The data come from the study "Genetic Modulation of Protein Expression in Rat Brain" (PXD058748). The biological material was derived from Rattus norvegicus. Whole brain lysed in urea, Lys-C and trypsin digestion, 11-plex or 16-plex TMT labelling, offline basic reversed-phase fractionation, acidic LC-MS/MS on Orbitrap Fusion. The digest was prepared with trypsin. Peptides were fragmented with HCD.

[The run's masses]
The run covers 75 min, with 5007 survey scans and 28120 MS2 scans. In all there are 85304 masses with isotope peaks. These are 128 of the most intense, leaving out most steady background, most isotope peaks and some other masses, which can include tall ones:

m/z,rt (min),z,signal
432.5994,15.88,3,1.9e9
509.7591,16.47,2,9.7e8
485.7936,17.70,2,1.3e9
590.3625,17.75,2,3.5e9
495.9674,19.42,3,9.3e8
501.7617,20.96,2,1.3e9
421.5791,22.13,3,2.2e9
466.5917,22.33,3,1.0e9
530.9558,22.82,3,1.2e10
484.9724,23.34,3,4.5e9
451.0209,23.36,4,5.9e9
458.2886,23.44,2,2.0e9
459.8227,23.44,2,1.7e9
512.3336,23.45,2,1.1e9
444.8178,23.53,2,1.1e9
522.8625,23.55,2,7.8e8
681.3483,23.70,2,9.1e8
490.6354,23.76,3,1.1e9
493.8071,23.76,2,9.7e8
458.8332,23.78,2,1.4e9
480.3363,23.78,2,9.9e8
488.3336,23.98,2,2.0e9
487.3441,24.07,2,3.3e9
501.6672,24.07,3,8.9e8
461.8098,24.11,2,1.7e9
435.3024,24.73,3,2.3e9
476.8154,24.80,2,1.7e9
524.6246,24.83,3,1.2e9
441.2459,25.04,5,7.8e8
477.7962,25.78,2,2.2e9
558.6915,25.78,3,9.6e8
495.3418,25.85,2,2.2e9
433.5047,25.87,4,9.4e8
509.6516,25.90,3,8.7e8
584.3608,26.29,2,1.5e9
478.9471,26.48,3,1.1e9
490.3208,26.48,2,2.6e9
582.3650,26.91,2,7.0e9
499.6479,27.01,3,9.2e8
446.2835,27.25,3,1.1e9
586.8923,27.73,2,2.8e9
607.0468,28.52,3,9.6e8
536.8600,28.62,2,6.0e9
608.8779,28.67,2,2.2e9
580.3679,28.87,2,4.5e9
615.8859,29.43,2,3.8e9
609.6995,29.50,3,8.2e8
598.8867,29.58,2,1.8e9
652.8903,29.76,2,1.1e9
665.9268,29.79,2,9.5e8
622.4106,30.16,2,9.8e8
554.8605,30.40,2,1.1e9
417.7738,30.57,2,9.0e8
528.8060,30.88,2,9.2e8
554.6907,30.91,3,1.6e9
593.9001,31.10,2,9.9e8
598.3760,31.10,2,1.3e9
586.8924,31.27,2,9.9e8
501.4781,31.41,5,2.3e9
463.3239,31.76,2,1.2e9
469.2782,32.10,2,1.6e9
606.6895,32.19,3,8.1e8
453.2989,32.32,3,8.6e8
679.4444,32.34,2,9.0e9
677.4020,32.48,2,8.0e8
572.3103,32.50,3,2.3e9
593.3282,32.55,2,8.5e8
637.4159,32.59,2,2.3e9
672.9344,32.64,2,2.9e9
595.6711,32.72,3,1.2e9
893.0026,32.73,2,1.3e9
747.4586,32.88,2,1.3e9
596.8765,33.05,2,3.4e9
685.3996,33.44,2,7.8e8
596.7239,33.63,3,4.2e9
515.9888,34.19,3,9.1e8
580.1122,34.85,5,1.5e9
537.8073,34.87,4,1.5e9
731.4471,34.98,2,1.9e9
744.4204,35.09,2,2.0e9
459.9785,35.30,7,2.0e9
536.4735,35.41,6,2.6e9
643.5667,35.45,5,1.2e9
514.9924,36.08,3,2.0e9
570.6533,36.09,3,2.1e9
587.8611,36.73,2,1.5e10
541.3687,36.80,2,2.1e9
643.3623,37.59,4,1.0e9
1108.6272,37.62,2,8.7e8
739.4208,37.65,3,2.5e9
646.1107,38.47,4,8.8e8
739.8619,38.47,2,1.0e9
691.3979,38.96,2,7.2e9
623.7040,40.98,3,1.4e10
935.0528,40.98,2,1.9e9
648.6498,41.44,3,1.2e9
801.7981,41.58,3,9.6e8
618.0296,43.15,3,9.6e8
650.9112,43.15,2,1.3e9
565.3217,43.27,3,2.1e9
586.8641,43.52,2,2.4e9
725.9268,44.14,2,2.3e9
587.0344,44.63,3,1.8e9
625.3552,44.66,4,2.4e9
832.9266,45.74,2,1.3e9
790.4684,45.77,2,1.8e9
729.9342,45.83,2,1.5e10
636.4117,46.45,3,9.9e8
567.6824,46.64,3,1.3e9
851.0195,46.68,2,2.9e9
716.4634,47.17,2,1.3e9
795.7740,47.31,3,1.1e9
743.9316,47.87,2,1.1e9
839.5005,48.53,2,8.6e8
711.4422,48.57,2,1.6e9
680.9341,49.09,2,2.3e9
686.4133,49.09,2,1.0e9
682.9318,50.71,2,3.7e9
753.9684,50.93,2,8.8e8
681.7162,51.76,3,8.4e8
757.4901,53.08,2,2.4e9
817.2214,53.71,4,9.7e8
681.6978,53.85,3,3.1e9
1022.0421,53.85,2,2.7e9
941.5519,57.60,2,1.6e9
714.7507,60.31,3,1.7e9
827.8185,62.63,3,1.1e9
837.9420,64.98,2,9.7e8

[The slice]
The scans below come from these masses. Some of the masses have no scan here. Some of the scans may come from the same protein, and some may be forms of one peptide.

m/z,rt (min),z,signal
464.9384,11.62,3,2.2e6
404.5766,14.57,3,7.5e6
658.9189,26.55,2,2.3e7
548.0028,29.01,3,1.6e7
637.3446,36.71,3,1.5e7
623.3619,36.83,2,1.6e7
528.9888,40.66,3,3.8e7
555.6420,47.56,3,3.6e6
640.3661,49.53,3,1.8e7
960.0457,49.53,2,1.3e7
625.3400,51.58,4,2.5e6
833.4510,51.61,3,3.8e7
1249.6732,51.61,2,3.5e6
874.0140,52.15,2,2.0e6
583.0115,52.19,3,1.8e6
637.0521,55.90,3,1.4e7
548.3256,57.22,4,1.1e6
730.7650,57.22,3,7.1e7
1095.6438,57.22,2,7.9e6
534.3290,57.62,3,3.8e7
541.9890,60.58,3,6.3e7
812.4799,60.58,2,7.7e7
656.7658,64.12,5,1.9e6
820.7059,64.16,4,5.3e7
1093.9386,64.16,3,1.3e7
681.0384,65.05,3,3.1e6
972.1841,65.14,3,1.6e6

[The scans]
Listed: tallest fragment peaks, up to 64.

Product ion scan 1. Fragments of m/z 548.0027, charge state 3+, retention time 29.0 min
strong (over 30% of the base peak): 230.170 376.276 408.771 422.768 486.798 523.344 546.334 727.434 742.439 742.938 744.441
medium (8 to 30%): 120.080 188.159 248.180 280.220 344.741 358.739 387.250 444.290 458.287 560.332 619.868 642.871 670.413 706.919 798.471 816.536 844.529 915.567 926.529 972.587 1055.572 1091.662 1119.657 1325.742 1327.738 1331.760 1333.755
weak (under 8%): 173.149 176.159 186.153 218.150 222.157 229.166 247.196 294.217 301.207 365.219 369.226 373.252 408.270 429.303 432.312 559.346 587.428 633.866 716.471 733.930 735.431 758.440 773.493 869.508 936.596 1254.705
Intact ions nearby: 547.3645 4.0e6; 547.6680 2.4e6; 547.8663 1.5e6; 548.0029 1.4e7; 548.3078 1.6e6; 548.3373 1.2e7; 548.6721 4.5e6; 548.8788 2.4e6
Fragment ions: y_1 = 376.276; y_2 = 523.344; y_3 = 670.413; y_4 = 727.434; y_5 = 798.471; y_6 = 869.508; y_7 = 926.529; y_8 = 1055.572; b_1 = 587.428; b_1^2 = 294.217; b_2 = 716.471; b_2^2 = 358.739; b_3 = 773.493; b_3^2 = 387.250; b_4 = 844.529; b_4^2 = 422.768; b_5 = 915.567; b_5^2 = 458.287; b_6 = 972.587; b_6^2 = 486.798; b_7 = 1119.657; b_7^2 = 560.332; b_8^2 = 633.866; a_4 = 816.536; a_7 = 1091.662; F immonium = 120.080; whole tag = 230.170
Possible sequences:
1. (+229.16)-K(+229.16)EGAAGFFK(+229.16), probability 99%
Source protein: Vacuolar protein sorting 13 homolog A (Vps13a, A0A8I5ZVN0)

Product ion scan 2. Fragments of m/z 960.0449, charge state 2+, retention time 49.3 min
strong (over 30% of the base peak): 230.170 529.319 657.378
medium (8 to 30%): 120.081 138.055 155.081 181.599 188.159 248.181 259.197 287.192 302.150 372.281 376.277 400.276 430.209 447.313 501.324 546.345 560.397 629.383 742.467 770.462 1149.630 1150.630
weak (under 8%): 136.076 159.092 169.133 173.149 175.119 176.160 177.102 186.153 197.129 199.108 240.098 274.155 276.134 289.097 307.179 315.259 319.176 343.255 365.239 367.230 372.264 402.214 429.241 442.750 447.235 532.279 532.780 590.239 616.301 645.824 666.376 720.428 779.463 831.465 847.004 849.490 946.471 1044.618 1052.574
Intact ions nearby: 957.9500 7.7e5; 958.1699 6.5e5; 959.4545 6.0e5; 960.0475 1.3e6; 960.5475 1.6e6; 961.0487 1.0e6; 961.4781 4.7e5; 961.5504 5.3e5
Fragment ions: y_1 = 376.277; y_2 = 447.313; y_3 = 560.397; y_4 = 720.428; y_7 = 1052.574; y_8 = 1149.630; b_1 = 287.192; b_2 = 400.276; b_3 = 529.319; b_4 = 657.378; b_5 = 770.462; y_5-17 = 831.465; a_1 = 259.197; a_2 = 372.281; a_3 = 501.324; a_4 = 629.383; a_5 = 742.467; int. PG = 155.081; int. FQ = 276.134; int. QC(+57.02) = 289.097; int. PGF = 302.150; int. PGFQ = 430.209; int. PGFQC(+57.02) = 590.239; F immonium = 120.081; whole tag = 230.170
Possible sequences:
1. (+229.16)-GLEQIPGFQC(+57.02)LAK(+229.16), probability 99%
Source protein: Serine hydrolase RBBP9 (Rbbp9, O88350)

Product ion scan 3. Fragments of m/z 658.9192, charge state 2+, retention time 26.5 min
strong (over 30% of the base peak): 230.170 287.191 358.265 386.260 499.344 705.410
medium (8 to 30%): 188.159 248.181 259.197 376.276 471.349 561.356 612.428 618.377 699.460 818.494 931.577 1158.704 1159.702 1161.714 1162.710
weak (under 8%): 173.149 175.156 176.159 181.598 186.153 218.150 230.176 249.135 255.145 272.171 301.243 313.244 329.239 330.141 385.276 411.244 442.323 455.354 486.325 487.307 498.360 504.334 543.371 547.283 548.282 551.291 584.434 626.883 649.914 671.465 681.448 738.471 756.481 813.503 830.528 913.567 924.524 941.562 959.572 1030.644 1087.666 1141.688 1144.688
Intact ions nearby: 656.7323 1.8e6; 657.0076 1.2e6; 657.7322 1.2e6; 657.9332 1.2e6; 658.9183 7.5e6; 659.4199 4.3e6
Fragment ions: y_1 = 376.276; y_2 = 504.334; y_3 = 561.356; y_4 = 618.377; y_5 = 705.410; y_6 = 818.494; y_7 = 931.577; y_8 = 1030.644; b_1 = 287.191; b_2 = 386.260; b_3 = 499.344; b_4 = 612.428; b_5 = 699.460; b_6 = 756.481; b_7 = 813.503; b_8 = 941.562; y_2-18 = 486.325; y_2-17 = 487.307; y_7-18 = 913.567; b_5-18 = 681.448; b_6-18 = 738.471; a_1 = 259.197; a_2 = 358.265; a_3 = 471.349; a_4 = 584.434; a_5 = 671.465; precursor-18^2 = 649.914; int. SGGQ = 330.141; whole tag = 230.170
Possible sequences:
1. (+229.16)-GVLLSGGQK(+229.16), probability 99%
Source protein: ATP-binding cassette sub-family B member 10, mitochondrial (Abcb10, Q5FVL8)

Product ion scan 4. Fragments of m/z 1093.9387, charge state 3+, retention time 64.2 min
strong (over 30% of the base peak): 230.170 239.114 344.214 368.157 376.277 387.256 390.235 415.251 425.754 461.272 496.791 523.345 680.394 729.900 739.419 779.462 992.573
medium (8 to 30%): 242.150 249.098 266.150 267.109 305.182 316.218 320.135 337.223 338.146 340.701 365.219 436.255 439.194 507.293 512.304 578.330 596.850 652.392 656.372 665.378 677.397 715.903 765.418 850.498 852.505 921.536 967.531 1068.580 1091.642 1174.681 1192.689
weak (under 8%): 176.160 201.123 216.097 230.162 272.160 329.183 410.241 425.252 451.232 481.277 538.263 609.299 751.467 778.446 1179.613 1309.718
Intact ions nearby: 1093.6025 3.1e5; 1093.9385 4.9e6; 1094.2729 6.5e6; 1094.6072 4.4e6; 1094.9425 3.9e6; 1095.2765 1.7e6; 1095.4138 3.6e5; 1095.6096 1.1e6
Fragment ions: y_1 = 376.277; y_2 = 523.345; y_3 = 652.392; y_4 = 739.419; y_5 = 852.505; y_6 = 967.531; y_7 = 1068.580; y_9 = 1309.718; b_1 = 344.214; b_2 = 415.251; b_3 = 512.304; b_5 = 680.394; b_6 = 779.462; b_7 = 850.498; b_8 = 921.536; b_9 = 992.573; b_10 = 1091.642; b_11 = 1192.689; b_12^2 = 665.378; b_13^2 = 729.900; b_14^2 = 765.418; y_8-17 = 1179.613; b_11-18 = 1174.681; b_12-18^2 = 656.372; a_1 = 316.218; a_2 = 387.256; a_6 = 751.467; int. VT = 201.123; int. SQ = 216.097; int. TH = 239.114; int. QL = 242.150; int. HE-18 = 249.098; int. APP = 266.150; int. HE = 267.109; int. AVT = 272.160; int. HEA-18 = 320.135; int. ISQ = 329.183; int. HEA = 338.146; int. PPAV = 365.219; int. THE = 368.157; int. PAVAA = 410.241; int. PPAVA = 436.255; int. THEA = 439.194; int. HEAI = 451.232; int. PAVAAA = 481.277; int. PPAVAA = 507.293; whole tag = 230.170
Possible sequences:
1. (+229.16)-NAPPAVAAAVTHEAISQLLQTDLSEFK(+229.16), probability 99%
Source protein: Protein phosphatase 1F (Ppm1f, Q9WVR7)

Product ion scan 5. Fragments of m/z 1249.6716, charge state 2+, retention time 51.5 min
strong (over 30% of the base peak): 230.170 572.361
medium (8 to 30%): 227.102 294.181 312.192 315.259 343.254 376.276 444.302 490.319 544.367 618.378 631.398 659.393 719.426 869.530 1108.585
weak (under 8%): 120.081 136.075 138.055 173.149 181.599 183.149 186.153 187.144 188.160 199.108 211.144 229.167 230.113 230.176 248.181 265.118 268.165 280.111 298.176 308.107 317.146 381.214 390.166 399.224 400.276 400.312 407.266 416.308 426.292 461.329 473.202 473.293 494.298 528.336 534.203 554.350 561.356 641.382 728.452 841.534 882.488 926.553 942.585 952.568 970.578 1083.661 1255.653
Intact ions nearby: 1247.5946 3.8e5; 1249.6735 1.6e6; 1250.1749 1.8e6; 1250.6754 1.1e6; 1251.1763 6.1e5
Fragment ions: y_1 = 376.276; y_2 = 490.319; y_3 = 561.356; y_4 = 618.378; y_5 = 719.426; y_6 = 882.488; y_8 = 1108.585; y_9 = 1255.653; b_1 = 343.254; b_2 = 444.302; b_3 = 572.361; b_4 = 659.393; b_6 = 869.530; b_7 = 970.578; b_8 = 1083.661; y_2-17 = 473.293; b_2-18 = 426.292; b_3-18 = 554.350; b_4-18 = 641.382; b_7-18 = 952.568; a_1 = 315.259; a_2 = 416.308; a_3 = 544.367; a_4 = 631.398; a_6 = 841.534; a_7 = 942.585; int. PL-28 = 183.149; int. PE-28 = 199.108; int. PL = 211.144; int. PE = 227.102; int. TQ = 230.113; int. YT = 265.118; int. C(+57.02)F-28 = 280.111; int. PLT-18 = 294.181; int. SPL = 298.176; int. C(+57.02)F = 308.107; int. PLT = 312.192; int. TQS = 317.146; int. PEY = 390.166; int. SPLT = 399.224; int. C(+57.02)FPE = 534.203; F immonium = 120.081; Y immonium = 136.075; whole tag = 230.170
Possible sequences:
1. (+229.16)-ITQSPLTIC(+57.02)FPEYTGANK(+229.16), probability 99%
Source protein: Guanine nucleotide-binding protein G(i) subunit alpha-2 (Gnai2, P04897)

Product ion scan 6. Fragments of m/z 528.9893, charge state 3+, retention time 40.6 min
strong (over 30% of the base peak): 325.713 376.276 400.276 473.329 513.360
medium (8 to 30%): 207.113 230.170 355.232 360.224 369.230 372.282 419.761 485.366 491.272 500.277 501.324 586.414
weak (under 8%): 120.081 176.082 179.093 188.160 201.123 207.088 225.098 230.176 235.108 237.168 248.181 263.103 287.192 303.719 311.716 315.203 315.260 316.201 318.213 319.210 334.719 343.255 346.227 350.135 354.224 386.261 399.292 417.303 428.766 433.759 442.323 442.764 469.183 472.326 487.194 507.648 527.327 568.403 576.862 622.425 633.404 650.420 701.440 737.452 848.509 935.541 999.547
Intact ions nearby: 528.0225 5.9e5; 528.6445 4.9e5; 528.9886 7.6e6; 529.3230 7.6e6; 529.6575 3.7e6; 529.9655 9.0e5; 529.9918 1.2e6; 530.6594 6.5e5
Fragment ions: y_1 = 376.276; y_2 = 473.329; y_2^2 = 237.168; y_3 = 586.414; y_4 = 701.440; y_5 = 848.509; y_6 = 935.541; b_1 = 287.192; b_2 = 400.276; b_3 = 513.360; b_4 = 650.420; b_4^2 = 325.713; b_5 = 737.452; b_5^2 = 369.230; b_6^2 = 442.764; b_7 = 999.547; b_7^2 = 500.277; y_3-18 = 568.403; b_5-18^2 = 360.224; b_6-18^2 = 433.759; b_7-18^2 = 491.272; a_2 = 372.282; a_3 = 485.366; a_4 = 622.425; int. HS-18 = 207.088; int. SF-28 = 207.113; int. HS = 225.098; int. SF = 235.108; int. FD = 263.103; int. SFD = 350.135; int. HSFD = 487.194; F immonium = 120.081; whole tag = 230.170
Possible sequences:
1. (+229.16)-GLLHSFDLPK(+229.16), probability 99%
Source protein: Eukaryotic translation initiation factor 2A (Eif2a, A0A8I6GH40)

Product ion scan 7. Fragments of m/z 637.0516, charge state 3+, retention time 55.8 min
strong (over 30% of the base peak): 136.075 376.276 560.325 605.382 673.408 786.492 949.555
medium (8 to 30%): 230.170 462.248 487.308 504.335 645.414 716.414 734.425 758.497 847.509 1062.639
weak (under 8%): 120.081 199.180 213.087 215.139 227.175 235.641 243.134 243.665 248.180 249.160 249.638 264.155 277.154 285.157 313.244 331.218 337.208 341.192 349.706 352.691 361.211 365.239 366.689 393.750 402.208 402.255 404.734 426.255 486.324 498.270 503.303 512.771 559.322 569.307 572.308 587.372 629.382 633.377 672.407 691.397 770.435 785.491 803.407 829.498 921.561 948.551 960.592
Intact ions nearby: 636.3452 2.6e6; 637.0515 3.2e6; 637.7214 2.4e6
Fragment ions: y_1 = 376.276; y_2 = 504.335; y_3 = 605.382; y_4 = 734.425; y_5 = 847.509; y_6 = 960.592; b_1 = 331.218; b_2 = 402.255; b_3 = 503.303; b_4 = 560.325; b_5 = 673.408; b_6 = 786.492; b_7 = 949.555; b_8 = 1062.639; y_2-18 = 486.324; y_2-17 = 487.308; y_3-18 = 587.372; y_4-18 = 716.414; y_5-18 = 829.498; a_5 = 645.414; a_6 = 758.497; a_7 = 921.561; int. LL-28 = 199.180; int. IE-28 = 215.139; int. LL = 227.175; int. IE = 243.134; int. LY-28 = 249.160; int. LY = 277.154; Y immonium = 136.075; whole tag = 230.170
Possible sequences:
1. (+229.16)-TATGLLYIIETQK(+229.16), probability 99%
Source protein: Vacuolar protein sorting 13 homolog A (Vps13a, A0A8I5ZVN0)

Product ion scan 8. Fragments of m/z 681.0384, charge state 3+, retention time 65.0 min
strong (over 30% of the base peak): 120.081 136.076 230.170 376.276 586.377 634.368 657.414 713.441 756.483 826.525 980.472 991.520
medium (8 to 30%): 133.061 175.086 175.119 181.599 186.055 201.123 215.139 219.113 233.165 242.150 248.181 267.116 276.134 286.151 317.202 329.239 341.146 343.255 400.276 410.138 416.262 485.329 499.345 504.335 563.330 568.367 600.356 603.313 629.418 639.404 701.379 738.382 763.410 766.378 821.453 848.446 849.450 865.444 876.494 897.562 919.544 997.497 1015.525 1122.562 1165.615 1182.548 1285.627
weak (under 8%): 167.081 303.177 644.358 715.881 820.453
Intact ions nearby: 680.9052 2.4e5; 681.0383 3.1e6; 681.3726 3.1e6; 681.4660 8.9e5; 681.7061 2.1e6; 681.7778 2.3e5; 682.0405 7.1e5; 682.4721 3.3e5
Fragment ions: y_1 = 175.119; y_2 = 303.177; y_3 = 416.262; y_4 = 563.330; y_5 = 634.368; y_6 = 763.410; y_7 = 876.494; y_8 = 991.520; y_9 = 1122.562; y_10 = 1285.627; b_1 = 329.239; b_2 = 400.276; b_3 = 499.345; b_4 = 586.377; b_5 = 657.414; b_6 = 756.483; b_7 = 919.544; b_9 = 1165.615; y_2-17 = 286.151; b_4-18 = 568.367; b_5-18 = 639.404; a_5 = 629.418; int. AF = 219.113; int. LQ = 242.150; int. YMD = 410.138; F immonium = 120.081; Y immonium = 136.076; whole tag = 230.170
Possible sequences:
1. (+229.16)-VAVSAVYMDLEAFLQR, probability 99%
Source protein: Exopolyphosphatase PRUNE1 (Prune1, Q6AYG3)

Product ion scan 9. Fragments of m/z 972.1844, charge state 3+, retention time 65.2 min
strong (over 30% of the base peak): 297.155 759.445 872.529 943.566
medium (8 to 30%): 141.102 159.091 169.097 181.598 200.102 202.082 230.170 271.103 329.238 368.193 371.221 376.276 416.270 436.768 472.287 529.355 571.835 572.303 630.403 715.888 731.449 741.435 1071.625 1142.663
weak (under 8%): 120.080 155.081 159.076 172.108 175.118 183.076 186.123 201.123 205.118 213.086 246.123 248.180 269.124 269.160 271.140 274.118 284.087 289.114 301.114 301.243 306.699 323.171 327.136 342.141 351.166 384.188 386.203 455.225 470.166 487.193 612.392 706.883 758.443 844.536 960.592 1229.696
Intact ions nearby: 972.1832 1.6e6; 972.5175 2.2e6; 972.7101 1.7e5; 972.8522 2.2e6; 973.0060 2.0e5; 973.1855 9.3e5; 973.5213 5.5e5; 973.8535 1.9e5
Fragment ions: y_2 = 205.118; y_6 = 572.303; b_1 = 329.238; b_2 = 416.270; b_3 = 529.355; b_4 = 630.403; b_5 = 759.445; b_6 = 872.529; b_7 = 943.566; b_8 = 1071.625; b_9 = 1142.663; b_10 = 1229.696; y_4-18 = 386.203; b_4-18 = 612.392; b_5-18 = 741.435; a_1 = 301.243; a_5 = 731.449; a_6 = 844.536; int. PA-28 = 141.102; int. AS = 159.076; int. PA = 169.097; int. AQ-28 = 172.108; int. AQ = 200.102; int. SI = 201.123; int. SN = 202.082; int. SW-28 = 246.123; int. SNS-18 = 271.103; int. AQA = 271.140; int. SW = 274.118; int. SNS = 289.114; int. PAQ = 297.155; int. GQD = 301.114; int. PAQA = 368.193; int. PAQAS = 455.225; int. WGQD = 487.193; W immonium = 159.091; whole tag = 230.170
Possible sequences:
1. (+229.16)-VSITELAQASNSLISWGQDLPAQASV, probability 90%
Source protein: DDRGK domain-containing protein 1 (Ddrgk1, D3ZAS9)

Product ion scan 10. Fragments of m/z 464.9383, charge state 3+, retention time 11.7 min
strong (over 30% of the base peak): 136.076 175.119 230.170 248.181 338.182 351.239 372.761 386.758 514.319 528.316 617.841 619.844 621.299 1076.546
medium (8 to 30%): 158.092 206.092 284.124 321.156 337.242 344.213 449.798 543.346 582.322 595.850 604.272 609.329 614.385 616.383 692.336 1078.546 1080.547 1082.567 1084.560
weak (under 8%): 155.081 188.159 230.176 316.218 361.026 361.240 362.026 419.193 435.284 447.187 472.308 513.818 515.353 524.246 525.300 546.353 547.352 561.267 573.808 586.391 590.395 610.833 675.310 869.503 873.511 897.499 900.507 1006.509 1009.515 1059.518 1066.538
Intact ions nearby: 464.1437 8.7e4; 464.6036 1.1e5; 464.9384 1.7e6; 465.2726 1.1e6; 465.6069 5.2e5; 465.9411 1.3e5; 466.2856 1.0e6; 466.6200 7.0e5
Fragment ions: y_1 = 175.119; y_2 = 338.182; y_4 = 524.246; y_5 = 621.299; y_6 = 692.336; y_7^2 = 525.300; b_1 = 344.213; b_2^2 = 351.239; b_3^2 = 386.758; b_4^2 = 435.284; b_6^2 = 528.316; y_1-17 = 158.092; y_2-17 = 321.156; y_5-17 = 604.272; y_6-17 = 675.310; a_1 = 316.218; int. PG = 155.081; int. PGE = 284.124; int. PGEY = 447.187; Y immonium = 136.076; whole tag = 230.170
Possible sequences:
1. (+229.16)-NK(+229.16)APGEYR, probability 99%
Source protein: Syntaxin-binding protein 1 (Stxbp1, P61765)

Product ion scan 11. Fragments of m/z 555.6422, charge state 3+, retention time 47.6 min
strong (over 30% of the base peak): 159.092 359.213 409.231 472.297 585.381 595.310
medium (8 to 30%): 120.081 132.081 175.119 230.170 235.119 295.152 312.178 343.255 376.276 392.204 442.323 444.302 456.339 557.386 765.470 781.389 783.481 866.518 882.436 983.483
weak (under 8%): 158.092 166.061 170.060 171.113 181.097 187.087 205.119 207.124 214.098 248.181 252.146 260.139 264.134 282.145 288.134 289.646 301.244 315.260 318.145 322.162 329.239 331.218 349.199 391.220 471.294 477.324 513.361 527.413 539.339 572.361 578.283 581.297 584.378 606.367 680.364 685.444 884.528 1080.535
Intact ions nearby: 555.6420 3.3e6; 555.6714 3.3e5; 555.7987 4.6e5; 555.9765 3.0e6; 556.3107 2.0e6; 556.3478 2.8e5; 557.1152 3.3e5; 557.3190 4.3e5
Fragment ions: y_1 = 175.119; y_2 = 312.178; y_3 = 409.231; y_3^2 = 205.119; y_4 = 595.310; y_5 = 781.389; y_6 = 882.436; y_7 = 983.483; y_8 = 1080.535; b_1 = 359.213; b_2 = 472.297; b_3 = 585.381; b_5 = 783.481; b_6 = 884.528; y_1-17 = 158.092; y_2-17 = 295.152; y_3-18 = 391.220; y_3-17 = 392.204; y_4-17 = 578.283; y_4-17^2 = 289.646; b_5-18 = 765.470; b_6-18 = 866.518; a_1 = 331.218; a_2 = 444.302; a_3 = 557.386; int. PH-28 = 207.124; int. PH = 235.119; int. TW-28 = 260.139; int. TW = 288.134; W immonium = 159.092; whole tag = 230.170
Possible sequences:
1. (+229.16)-ELIPTTWWPHR, probability 99%
Source protein: E3 ubiquitin-protein ligase RNF123 (Rnf123, D3ZXK7)

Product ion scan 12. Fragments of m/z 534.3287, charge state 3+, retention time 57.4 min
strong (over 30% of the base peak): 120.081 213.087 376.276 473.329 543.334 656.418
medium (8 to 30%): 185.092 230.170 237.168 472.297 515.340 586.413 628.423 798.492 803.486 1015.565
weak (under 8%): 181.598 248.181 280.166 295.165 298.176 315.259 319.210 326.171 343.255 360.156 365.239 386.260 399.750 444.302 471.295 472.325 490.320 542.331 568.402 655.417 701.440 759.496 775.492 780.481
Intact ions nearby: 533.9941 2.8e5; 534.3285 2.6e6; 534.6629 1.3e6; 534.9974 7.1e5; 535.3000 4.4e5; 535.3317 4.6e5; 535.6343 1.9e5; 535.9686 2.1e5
Fragment ions: y_1 = 376.276; y_2 = 473.329; y_2^2 = 237.168; y_3 = 586.413; y_4 = 701.440; y_5 = 798.492; y_5^2 = 399.750; b_1 = 343.255; b_2 = 472.297; b_3 = 543.334; b_4 = 656.418; b_5 = 803.486; b_7 = 1015.565; y_3-18 = 568.402; y_5-18 = 780.481; a_1 = 315.259; a_2 = 444.302; a_3 = 515.340; a_4 = 628.423; a_5 = 775.492; int. PD-28 = 185.092; int. PD = 213.087; int. PDL = 326.171; int. FPD = 360.156; F immonium = 120.081; whole tag = 230.170
Possible sequences:
1. (+229.16)-LEALFPDLPK(+229.16), probability 99%
Source protein: Exopolyphosphatase PRUNE1 (Prune1, Q6AYG3)

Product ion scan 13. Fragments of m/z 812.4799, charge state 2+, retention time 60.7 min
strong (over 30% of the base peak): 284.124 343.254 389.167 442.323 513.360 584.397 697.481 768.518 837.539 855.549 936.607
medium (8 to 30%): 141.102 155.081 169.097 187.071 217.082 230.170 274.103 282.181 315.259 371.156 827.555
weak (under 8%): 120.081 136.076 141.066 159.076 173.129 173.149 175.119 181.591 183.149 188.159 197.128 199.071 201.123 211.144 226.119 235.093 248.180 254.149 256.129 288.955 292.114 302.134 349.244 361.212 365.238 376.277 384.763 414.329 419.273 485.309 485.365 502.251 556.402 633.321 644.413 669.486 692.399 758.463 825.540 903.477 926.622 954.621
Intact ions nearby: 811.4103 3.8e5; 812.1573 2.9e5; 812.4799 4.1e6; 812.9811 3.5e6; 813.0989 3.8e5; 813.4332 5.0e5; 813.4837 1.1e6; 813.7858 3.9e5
Fragment ions: y_2 = 235.093; y_3 = 292.114; y_4 = 389.167; y_5 = 502.251; b_1 = 343.254; b_2 = 442.323; b_3 = 513.360; b_4 = 584.397; b_5 = 697.481; b_6 = 768.518; b_7 = 855.549; b_8 = 954.621; y_2-18 = 217.082; y_3-18 = 274.103; y_4-18 = 371.156; b_7-18 = 837.539; b_8-18 = 936.607; a_1 = 315.259; a_2 = 414.329; a_3 = 485.365; a_4 = 556.402; a_5 = 669.486; a_7 = 827.555; a_8 = 926.622; int. AS-18 = 141.066; int. PA-28 = 141.102; int. PG = 155.081; int. AS = 159.076; int. PA = 169.097; int. LP-28 = 183.149; int. GE = 187.071; int. VP = 197.128; int. LP = 211.144; int. PAL = 282.181; int. PGE = 284.124; whole tag = 230.170
Possible sequences:
1. (+229.16)-LVAALASVPALPGES, probability 99%
Source protein: Aminoacylase-1A (Acy1a, Q6AYS7) (or a close relative)

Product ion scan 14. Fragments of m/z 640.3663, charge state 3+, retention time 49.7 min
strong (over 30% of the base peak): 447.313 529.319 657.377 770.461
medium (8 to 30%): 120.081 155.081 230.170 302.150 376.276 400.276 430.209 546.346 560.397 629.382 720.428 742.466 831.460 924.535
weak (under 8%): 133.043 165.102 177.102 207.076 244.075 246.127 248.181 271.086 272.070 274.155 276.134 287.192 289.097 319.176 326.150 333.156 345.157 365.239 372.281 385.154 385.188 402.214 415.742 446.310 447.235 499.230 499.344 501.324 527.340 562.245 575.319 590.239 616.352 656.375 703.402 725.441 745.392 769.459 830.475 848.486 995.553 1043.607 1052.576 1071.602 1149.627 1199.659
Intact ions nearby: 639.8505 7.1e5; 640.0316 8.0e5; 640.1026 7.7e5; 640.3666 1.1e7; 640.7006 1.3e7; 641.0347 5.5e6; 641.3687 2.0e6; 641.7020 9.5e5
Same neutral mass as scan 2, at another charge and at about the same time. Shared peaks include scan 2's b_4, b_5, y_1, y_2, y_3, y_4, y_7 and y_8.
Fragment ions: y_1 = 376.276; y_2 = 447.313; y_3 = 560.397; y_4 = 720.428; y_5 = 848.486; y_6 = 995.553; y_7 = 1052.576; y_8 = 1149.627; y_8^2 = 575.319; b_1 = 287.192; b_2 = 400.276; b_3 = 529.319; b_4 = 657.377; b_5 = 770.461; b_7 = 924.535; b_8 = 1071.602; b_9 = 1199.659; y_4-17 = 703.402; y_5-17 = 831.460; a_2 = 372.281; a_3 = 501.324; a_4 = 629.382; a_5 = 742.466; a_8 = 1043.607; int. PG = 155.081; int. FQ = 276.134; int. QC(+57.02) = 289.097; int. PGF = 302.150; int. GFQ = 333.156; int. C(+57.02)LA = 345.157; int. PGFQ = 430.209; int. PGFQC(+57.02) = 590.239; F immonium = 120.081; C(cam) immonium = 133.043; whole tag = 230.170
Possible sequences:
1. (+229.16)-GLEQIPGFQC(+57.02)LAK(+229.16), probability 99%
Source protein: Serine hydrolase RBBP9 (Rbbp9, O88350)

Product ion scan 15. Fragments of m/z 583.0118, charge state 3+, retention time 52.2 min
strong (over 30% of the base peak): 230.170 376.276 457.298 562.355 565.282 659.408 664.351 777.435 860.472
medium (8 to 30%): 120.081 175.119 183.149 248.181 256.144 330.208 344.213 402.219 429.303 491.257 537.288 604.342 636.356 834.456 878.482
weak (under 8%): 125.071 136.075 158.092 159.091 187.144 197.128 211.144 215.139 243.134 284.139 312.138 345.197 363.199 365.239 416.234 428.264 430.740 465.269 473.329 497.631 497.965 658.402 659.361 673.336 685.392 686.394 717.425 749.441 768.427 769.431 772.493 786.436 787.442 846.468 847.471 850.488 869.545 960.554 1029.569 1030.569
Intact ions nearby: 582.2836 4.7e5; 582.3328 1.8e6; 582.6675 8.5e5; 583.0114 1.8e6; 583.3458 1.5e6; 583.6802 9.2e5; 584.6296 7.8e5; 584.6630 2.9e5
Fragment ions: y_1 = 376.276; y_2 = 562.355; y_3 = 659.408; y_3^2 = 330.208; y_4 = 772.493; y_5 = 869.545; b_1 = 345.197; b_2 = 402.219; b_3 = 565.282; b_4 = 664.351; b_5 = 777.435; b_6 = 878.482; b_6-18 = 860.472; a_3 = 537.288; a_4 = 636.356; a_5 = 749.441; a_6 = 850.488; int. PL-28 = 183.149; int. LT-28 = 187.144; int. LT-18 = 197.128; int. PL = 211.144; int. LT = 215.139; int. PW-28 = 256.144; int. PW = 284.139; Y immonium = 136.075; W immonium = 159.091; whole tag = 230.170
Possible sequences:
1. (+229.16)-DGYVLTPLPWK(+229.16), probability 99%
Source protein: Family with sequence similarity 171, member B (Fam171b, D3ZTG3)
Looks chimeric with: (+229.16)-NIPMTLELLQSTR, charge 3, m/z 582.33; its peaks: y_1 = 175.119; y_3 = 363.199; b_2 = 457.298; y_4 = 491.257; y_5 = 604.342; b_4 = 685.392; y_6 = 717.425; b_5 = 786.436; y_7 = 846.468

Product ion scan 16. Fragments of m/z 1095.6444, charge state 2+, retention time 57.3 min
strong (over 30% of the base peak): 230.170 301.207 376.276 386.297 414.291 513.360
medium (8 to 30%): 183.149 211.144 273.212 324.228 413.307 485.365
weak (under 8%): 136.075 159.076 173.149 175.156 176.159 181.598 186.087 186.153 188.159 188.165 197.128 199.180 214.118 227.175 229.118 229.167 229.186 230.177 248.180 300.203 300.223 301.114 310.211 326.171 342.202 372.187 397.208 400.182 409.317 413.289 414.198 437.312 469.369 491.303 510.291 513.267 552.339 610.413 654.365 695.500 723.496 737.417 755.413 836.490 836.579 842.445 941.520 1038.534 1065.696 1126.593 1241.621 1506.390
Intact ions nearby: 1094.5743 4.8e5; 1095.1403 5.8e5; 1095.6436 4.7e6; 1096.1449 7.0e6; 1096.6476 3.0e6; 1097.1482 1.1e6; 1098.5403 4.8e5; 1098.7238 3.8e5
Fragment ions: y_1 = 376.276; y_2 = 491.303; y_3 = 654.365; y_4 = 755.413; y_5 = 842.445; y_6 = 941.520; y_8 = 1126.593; y_9 = 1241.621; b_1 = 301.207; b_2 = 414.291; b_3 = 513.360; b_4 = 610.413; b_5 = 723.496; b_6 = 836.579; y_7-17 = 1038.534; a_1 = 273.212; a_2 = 386.297; a_3 = 485.365; a_5 = 695.500; int. PI-28 = 183.149; int. AN = 186.087; int. VP = 197.128; int. IL-28 = 199.180; int. PI = 211.144; int. NV = 214.118; int. IL = 227.175; int. LD = 229.118; int. DAN = 301.114; int. IVP = 310.211; int. PIL = 324.228; int. LLD = 342.202; int. ANVS = 372.187; int. DANV = 400.182; int. LDAN = 414.198; int. PILL = 437.312; int. PILLD = 552.339; Y immonium = 136.075; whole tag = 230.170
Possible sequences:
1. (+229.16)-AIVPILLDANVSTYDK(+229.16), probability 99%
Source protein: Syntaxin-binding protein 1 (Stxbp1, P61765)

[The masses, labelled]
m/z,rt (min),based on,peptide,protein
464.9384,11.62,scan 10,(+229.16)-NK(+229.16)APGEYR,Stxbp1
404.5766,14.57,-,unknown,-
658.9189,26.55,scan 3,(+229.16)-GVLLSGGQK(+229.16),Abcb10
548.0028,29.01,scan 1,(+229.16)-K(+229.16)EGAAGFFK(+229.16),Vps13a
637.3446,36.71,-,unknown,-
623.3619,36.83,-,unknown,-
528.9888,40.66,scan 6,(+229.16)-GLLHSFDLPK(+229.16),Eif2a
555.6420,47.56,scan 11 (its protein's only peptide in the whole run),(+229.16)-ELIPTTWWPHR,Rnf123 (rests on one peptide)
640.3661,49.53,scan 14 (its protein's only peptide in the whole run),(+229.16)-GLEQIPGFQC(+57.02)LAK(+229.16),Rbbp9 (rests on one peptide)
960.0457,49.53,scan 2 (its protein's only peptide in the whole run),(+229.16)-GLEQIPGFQC(+57.02)LAK(+229.16),Rbbp9 (rests on one peptide)
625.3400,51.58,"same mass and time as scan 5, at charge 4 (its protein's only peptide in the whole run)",(+229.16)-ITQSPLTIC(+57.02)FPEYTGANK(+229.16),Gnai2 (rests on one peptide)
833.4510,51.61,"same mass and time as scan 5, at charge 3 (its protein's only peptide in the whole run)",(+229.16)-ITQSPLTIC(+57.02)FPEYTGANK(+229.16),Gnai2 (rests on one peptide)
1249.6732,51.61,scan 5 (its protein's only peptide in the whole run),(+229.16)-ITQSPLTIC(+57.02)FPEYTGANK(+229.16),Gnai2 (rests on one peptide)
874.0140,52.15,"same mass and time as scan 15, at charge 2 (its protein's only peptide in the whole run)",(+229.16)-DGYVLTPLPWK(+229.16),Fam171b (rests on one peptide)
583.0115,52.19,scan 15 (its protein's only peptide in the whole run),(+229.16)-DGYVLTPLPWK(+229.16),Fam171b (rests on one peptide)
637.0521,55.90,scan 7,(+229.16)-TATGLLYIIETQK(+229.16),Vps13a
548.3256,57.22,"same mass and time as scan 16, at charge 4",(+229.16)-AIVPILLDANVSTYDK(+229.16),Stxbp1
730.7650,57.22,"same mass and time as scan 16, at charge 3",(+229.16)-AIVPILLDANVSTYDK(+229.16),Stxbp1
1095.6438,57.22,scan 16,(+229.16)-AIVPILLDANVSTYDK(+229.16),Stxbp1
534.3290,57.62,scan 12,(+229.16)-LEALFPDLPK(+229.16),Prune1
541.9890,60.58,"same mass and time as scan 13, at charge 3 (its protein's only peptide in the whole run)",(+229.16)-LVAALASVPALPGES,Acy1a (or a close relative) (rests on one peptide)
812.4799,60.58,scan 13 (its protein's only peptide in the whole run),(+229.16)-LVAALASVPALPGES,Acy1a (or a close relative) (rests on one peptide)
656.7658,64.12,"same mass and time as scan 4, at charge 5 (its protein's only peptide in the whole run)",(+229.16)-NAPPAVAAAVTHEAISQLLQTDLSEFK(+229.16),Ppm1f (rests on one peptide)
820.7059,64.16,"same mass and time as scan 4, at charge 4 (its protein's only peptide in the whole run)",(+229.16)-NAPPAVAAAVTHEAISQLLQTDLSEFK(+229.16),Ppm1f (rests on one peptide)
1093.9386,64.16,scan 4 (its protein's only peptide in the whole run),(+229.16)-NAPPAVAAAVTHEAISQLLQTDLSEFK(+229.16),Ppm1f (rests on one peptide)
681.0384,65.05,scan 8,(+229.16)-VAVSAVYMDLEAFLQR,Prune1
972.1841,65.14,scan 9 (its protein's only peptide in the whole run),(+229.16)-VSITELAQASNSLISWGQDLPAQASV,Ddrgk1 (rests on one peptide)

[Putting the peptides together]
- Scans 1 and 7: 2 peptides of Vacuolar protein sorting 13 homolog A (Vps13a, A0A8I5ZVN0). These scans cover residues 629-641 and 3336-3344 of its 3456 residues.
- Scans 8 and 12: 2 peptides of Exopolyphosphatase PRUNE1 (Prune1, Q6AYG3). These scans cover residues 201-210 and 248-263 of its 454 residues.
- Scans 10 and 16: 2 peptides of Syntaxin-binding protein 1 (Stxbp1, P61765). These scans cover residues 389-404 and 525-532 of its 594 residues.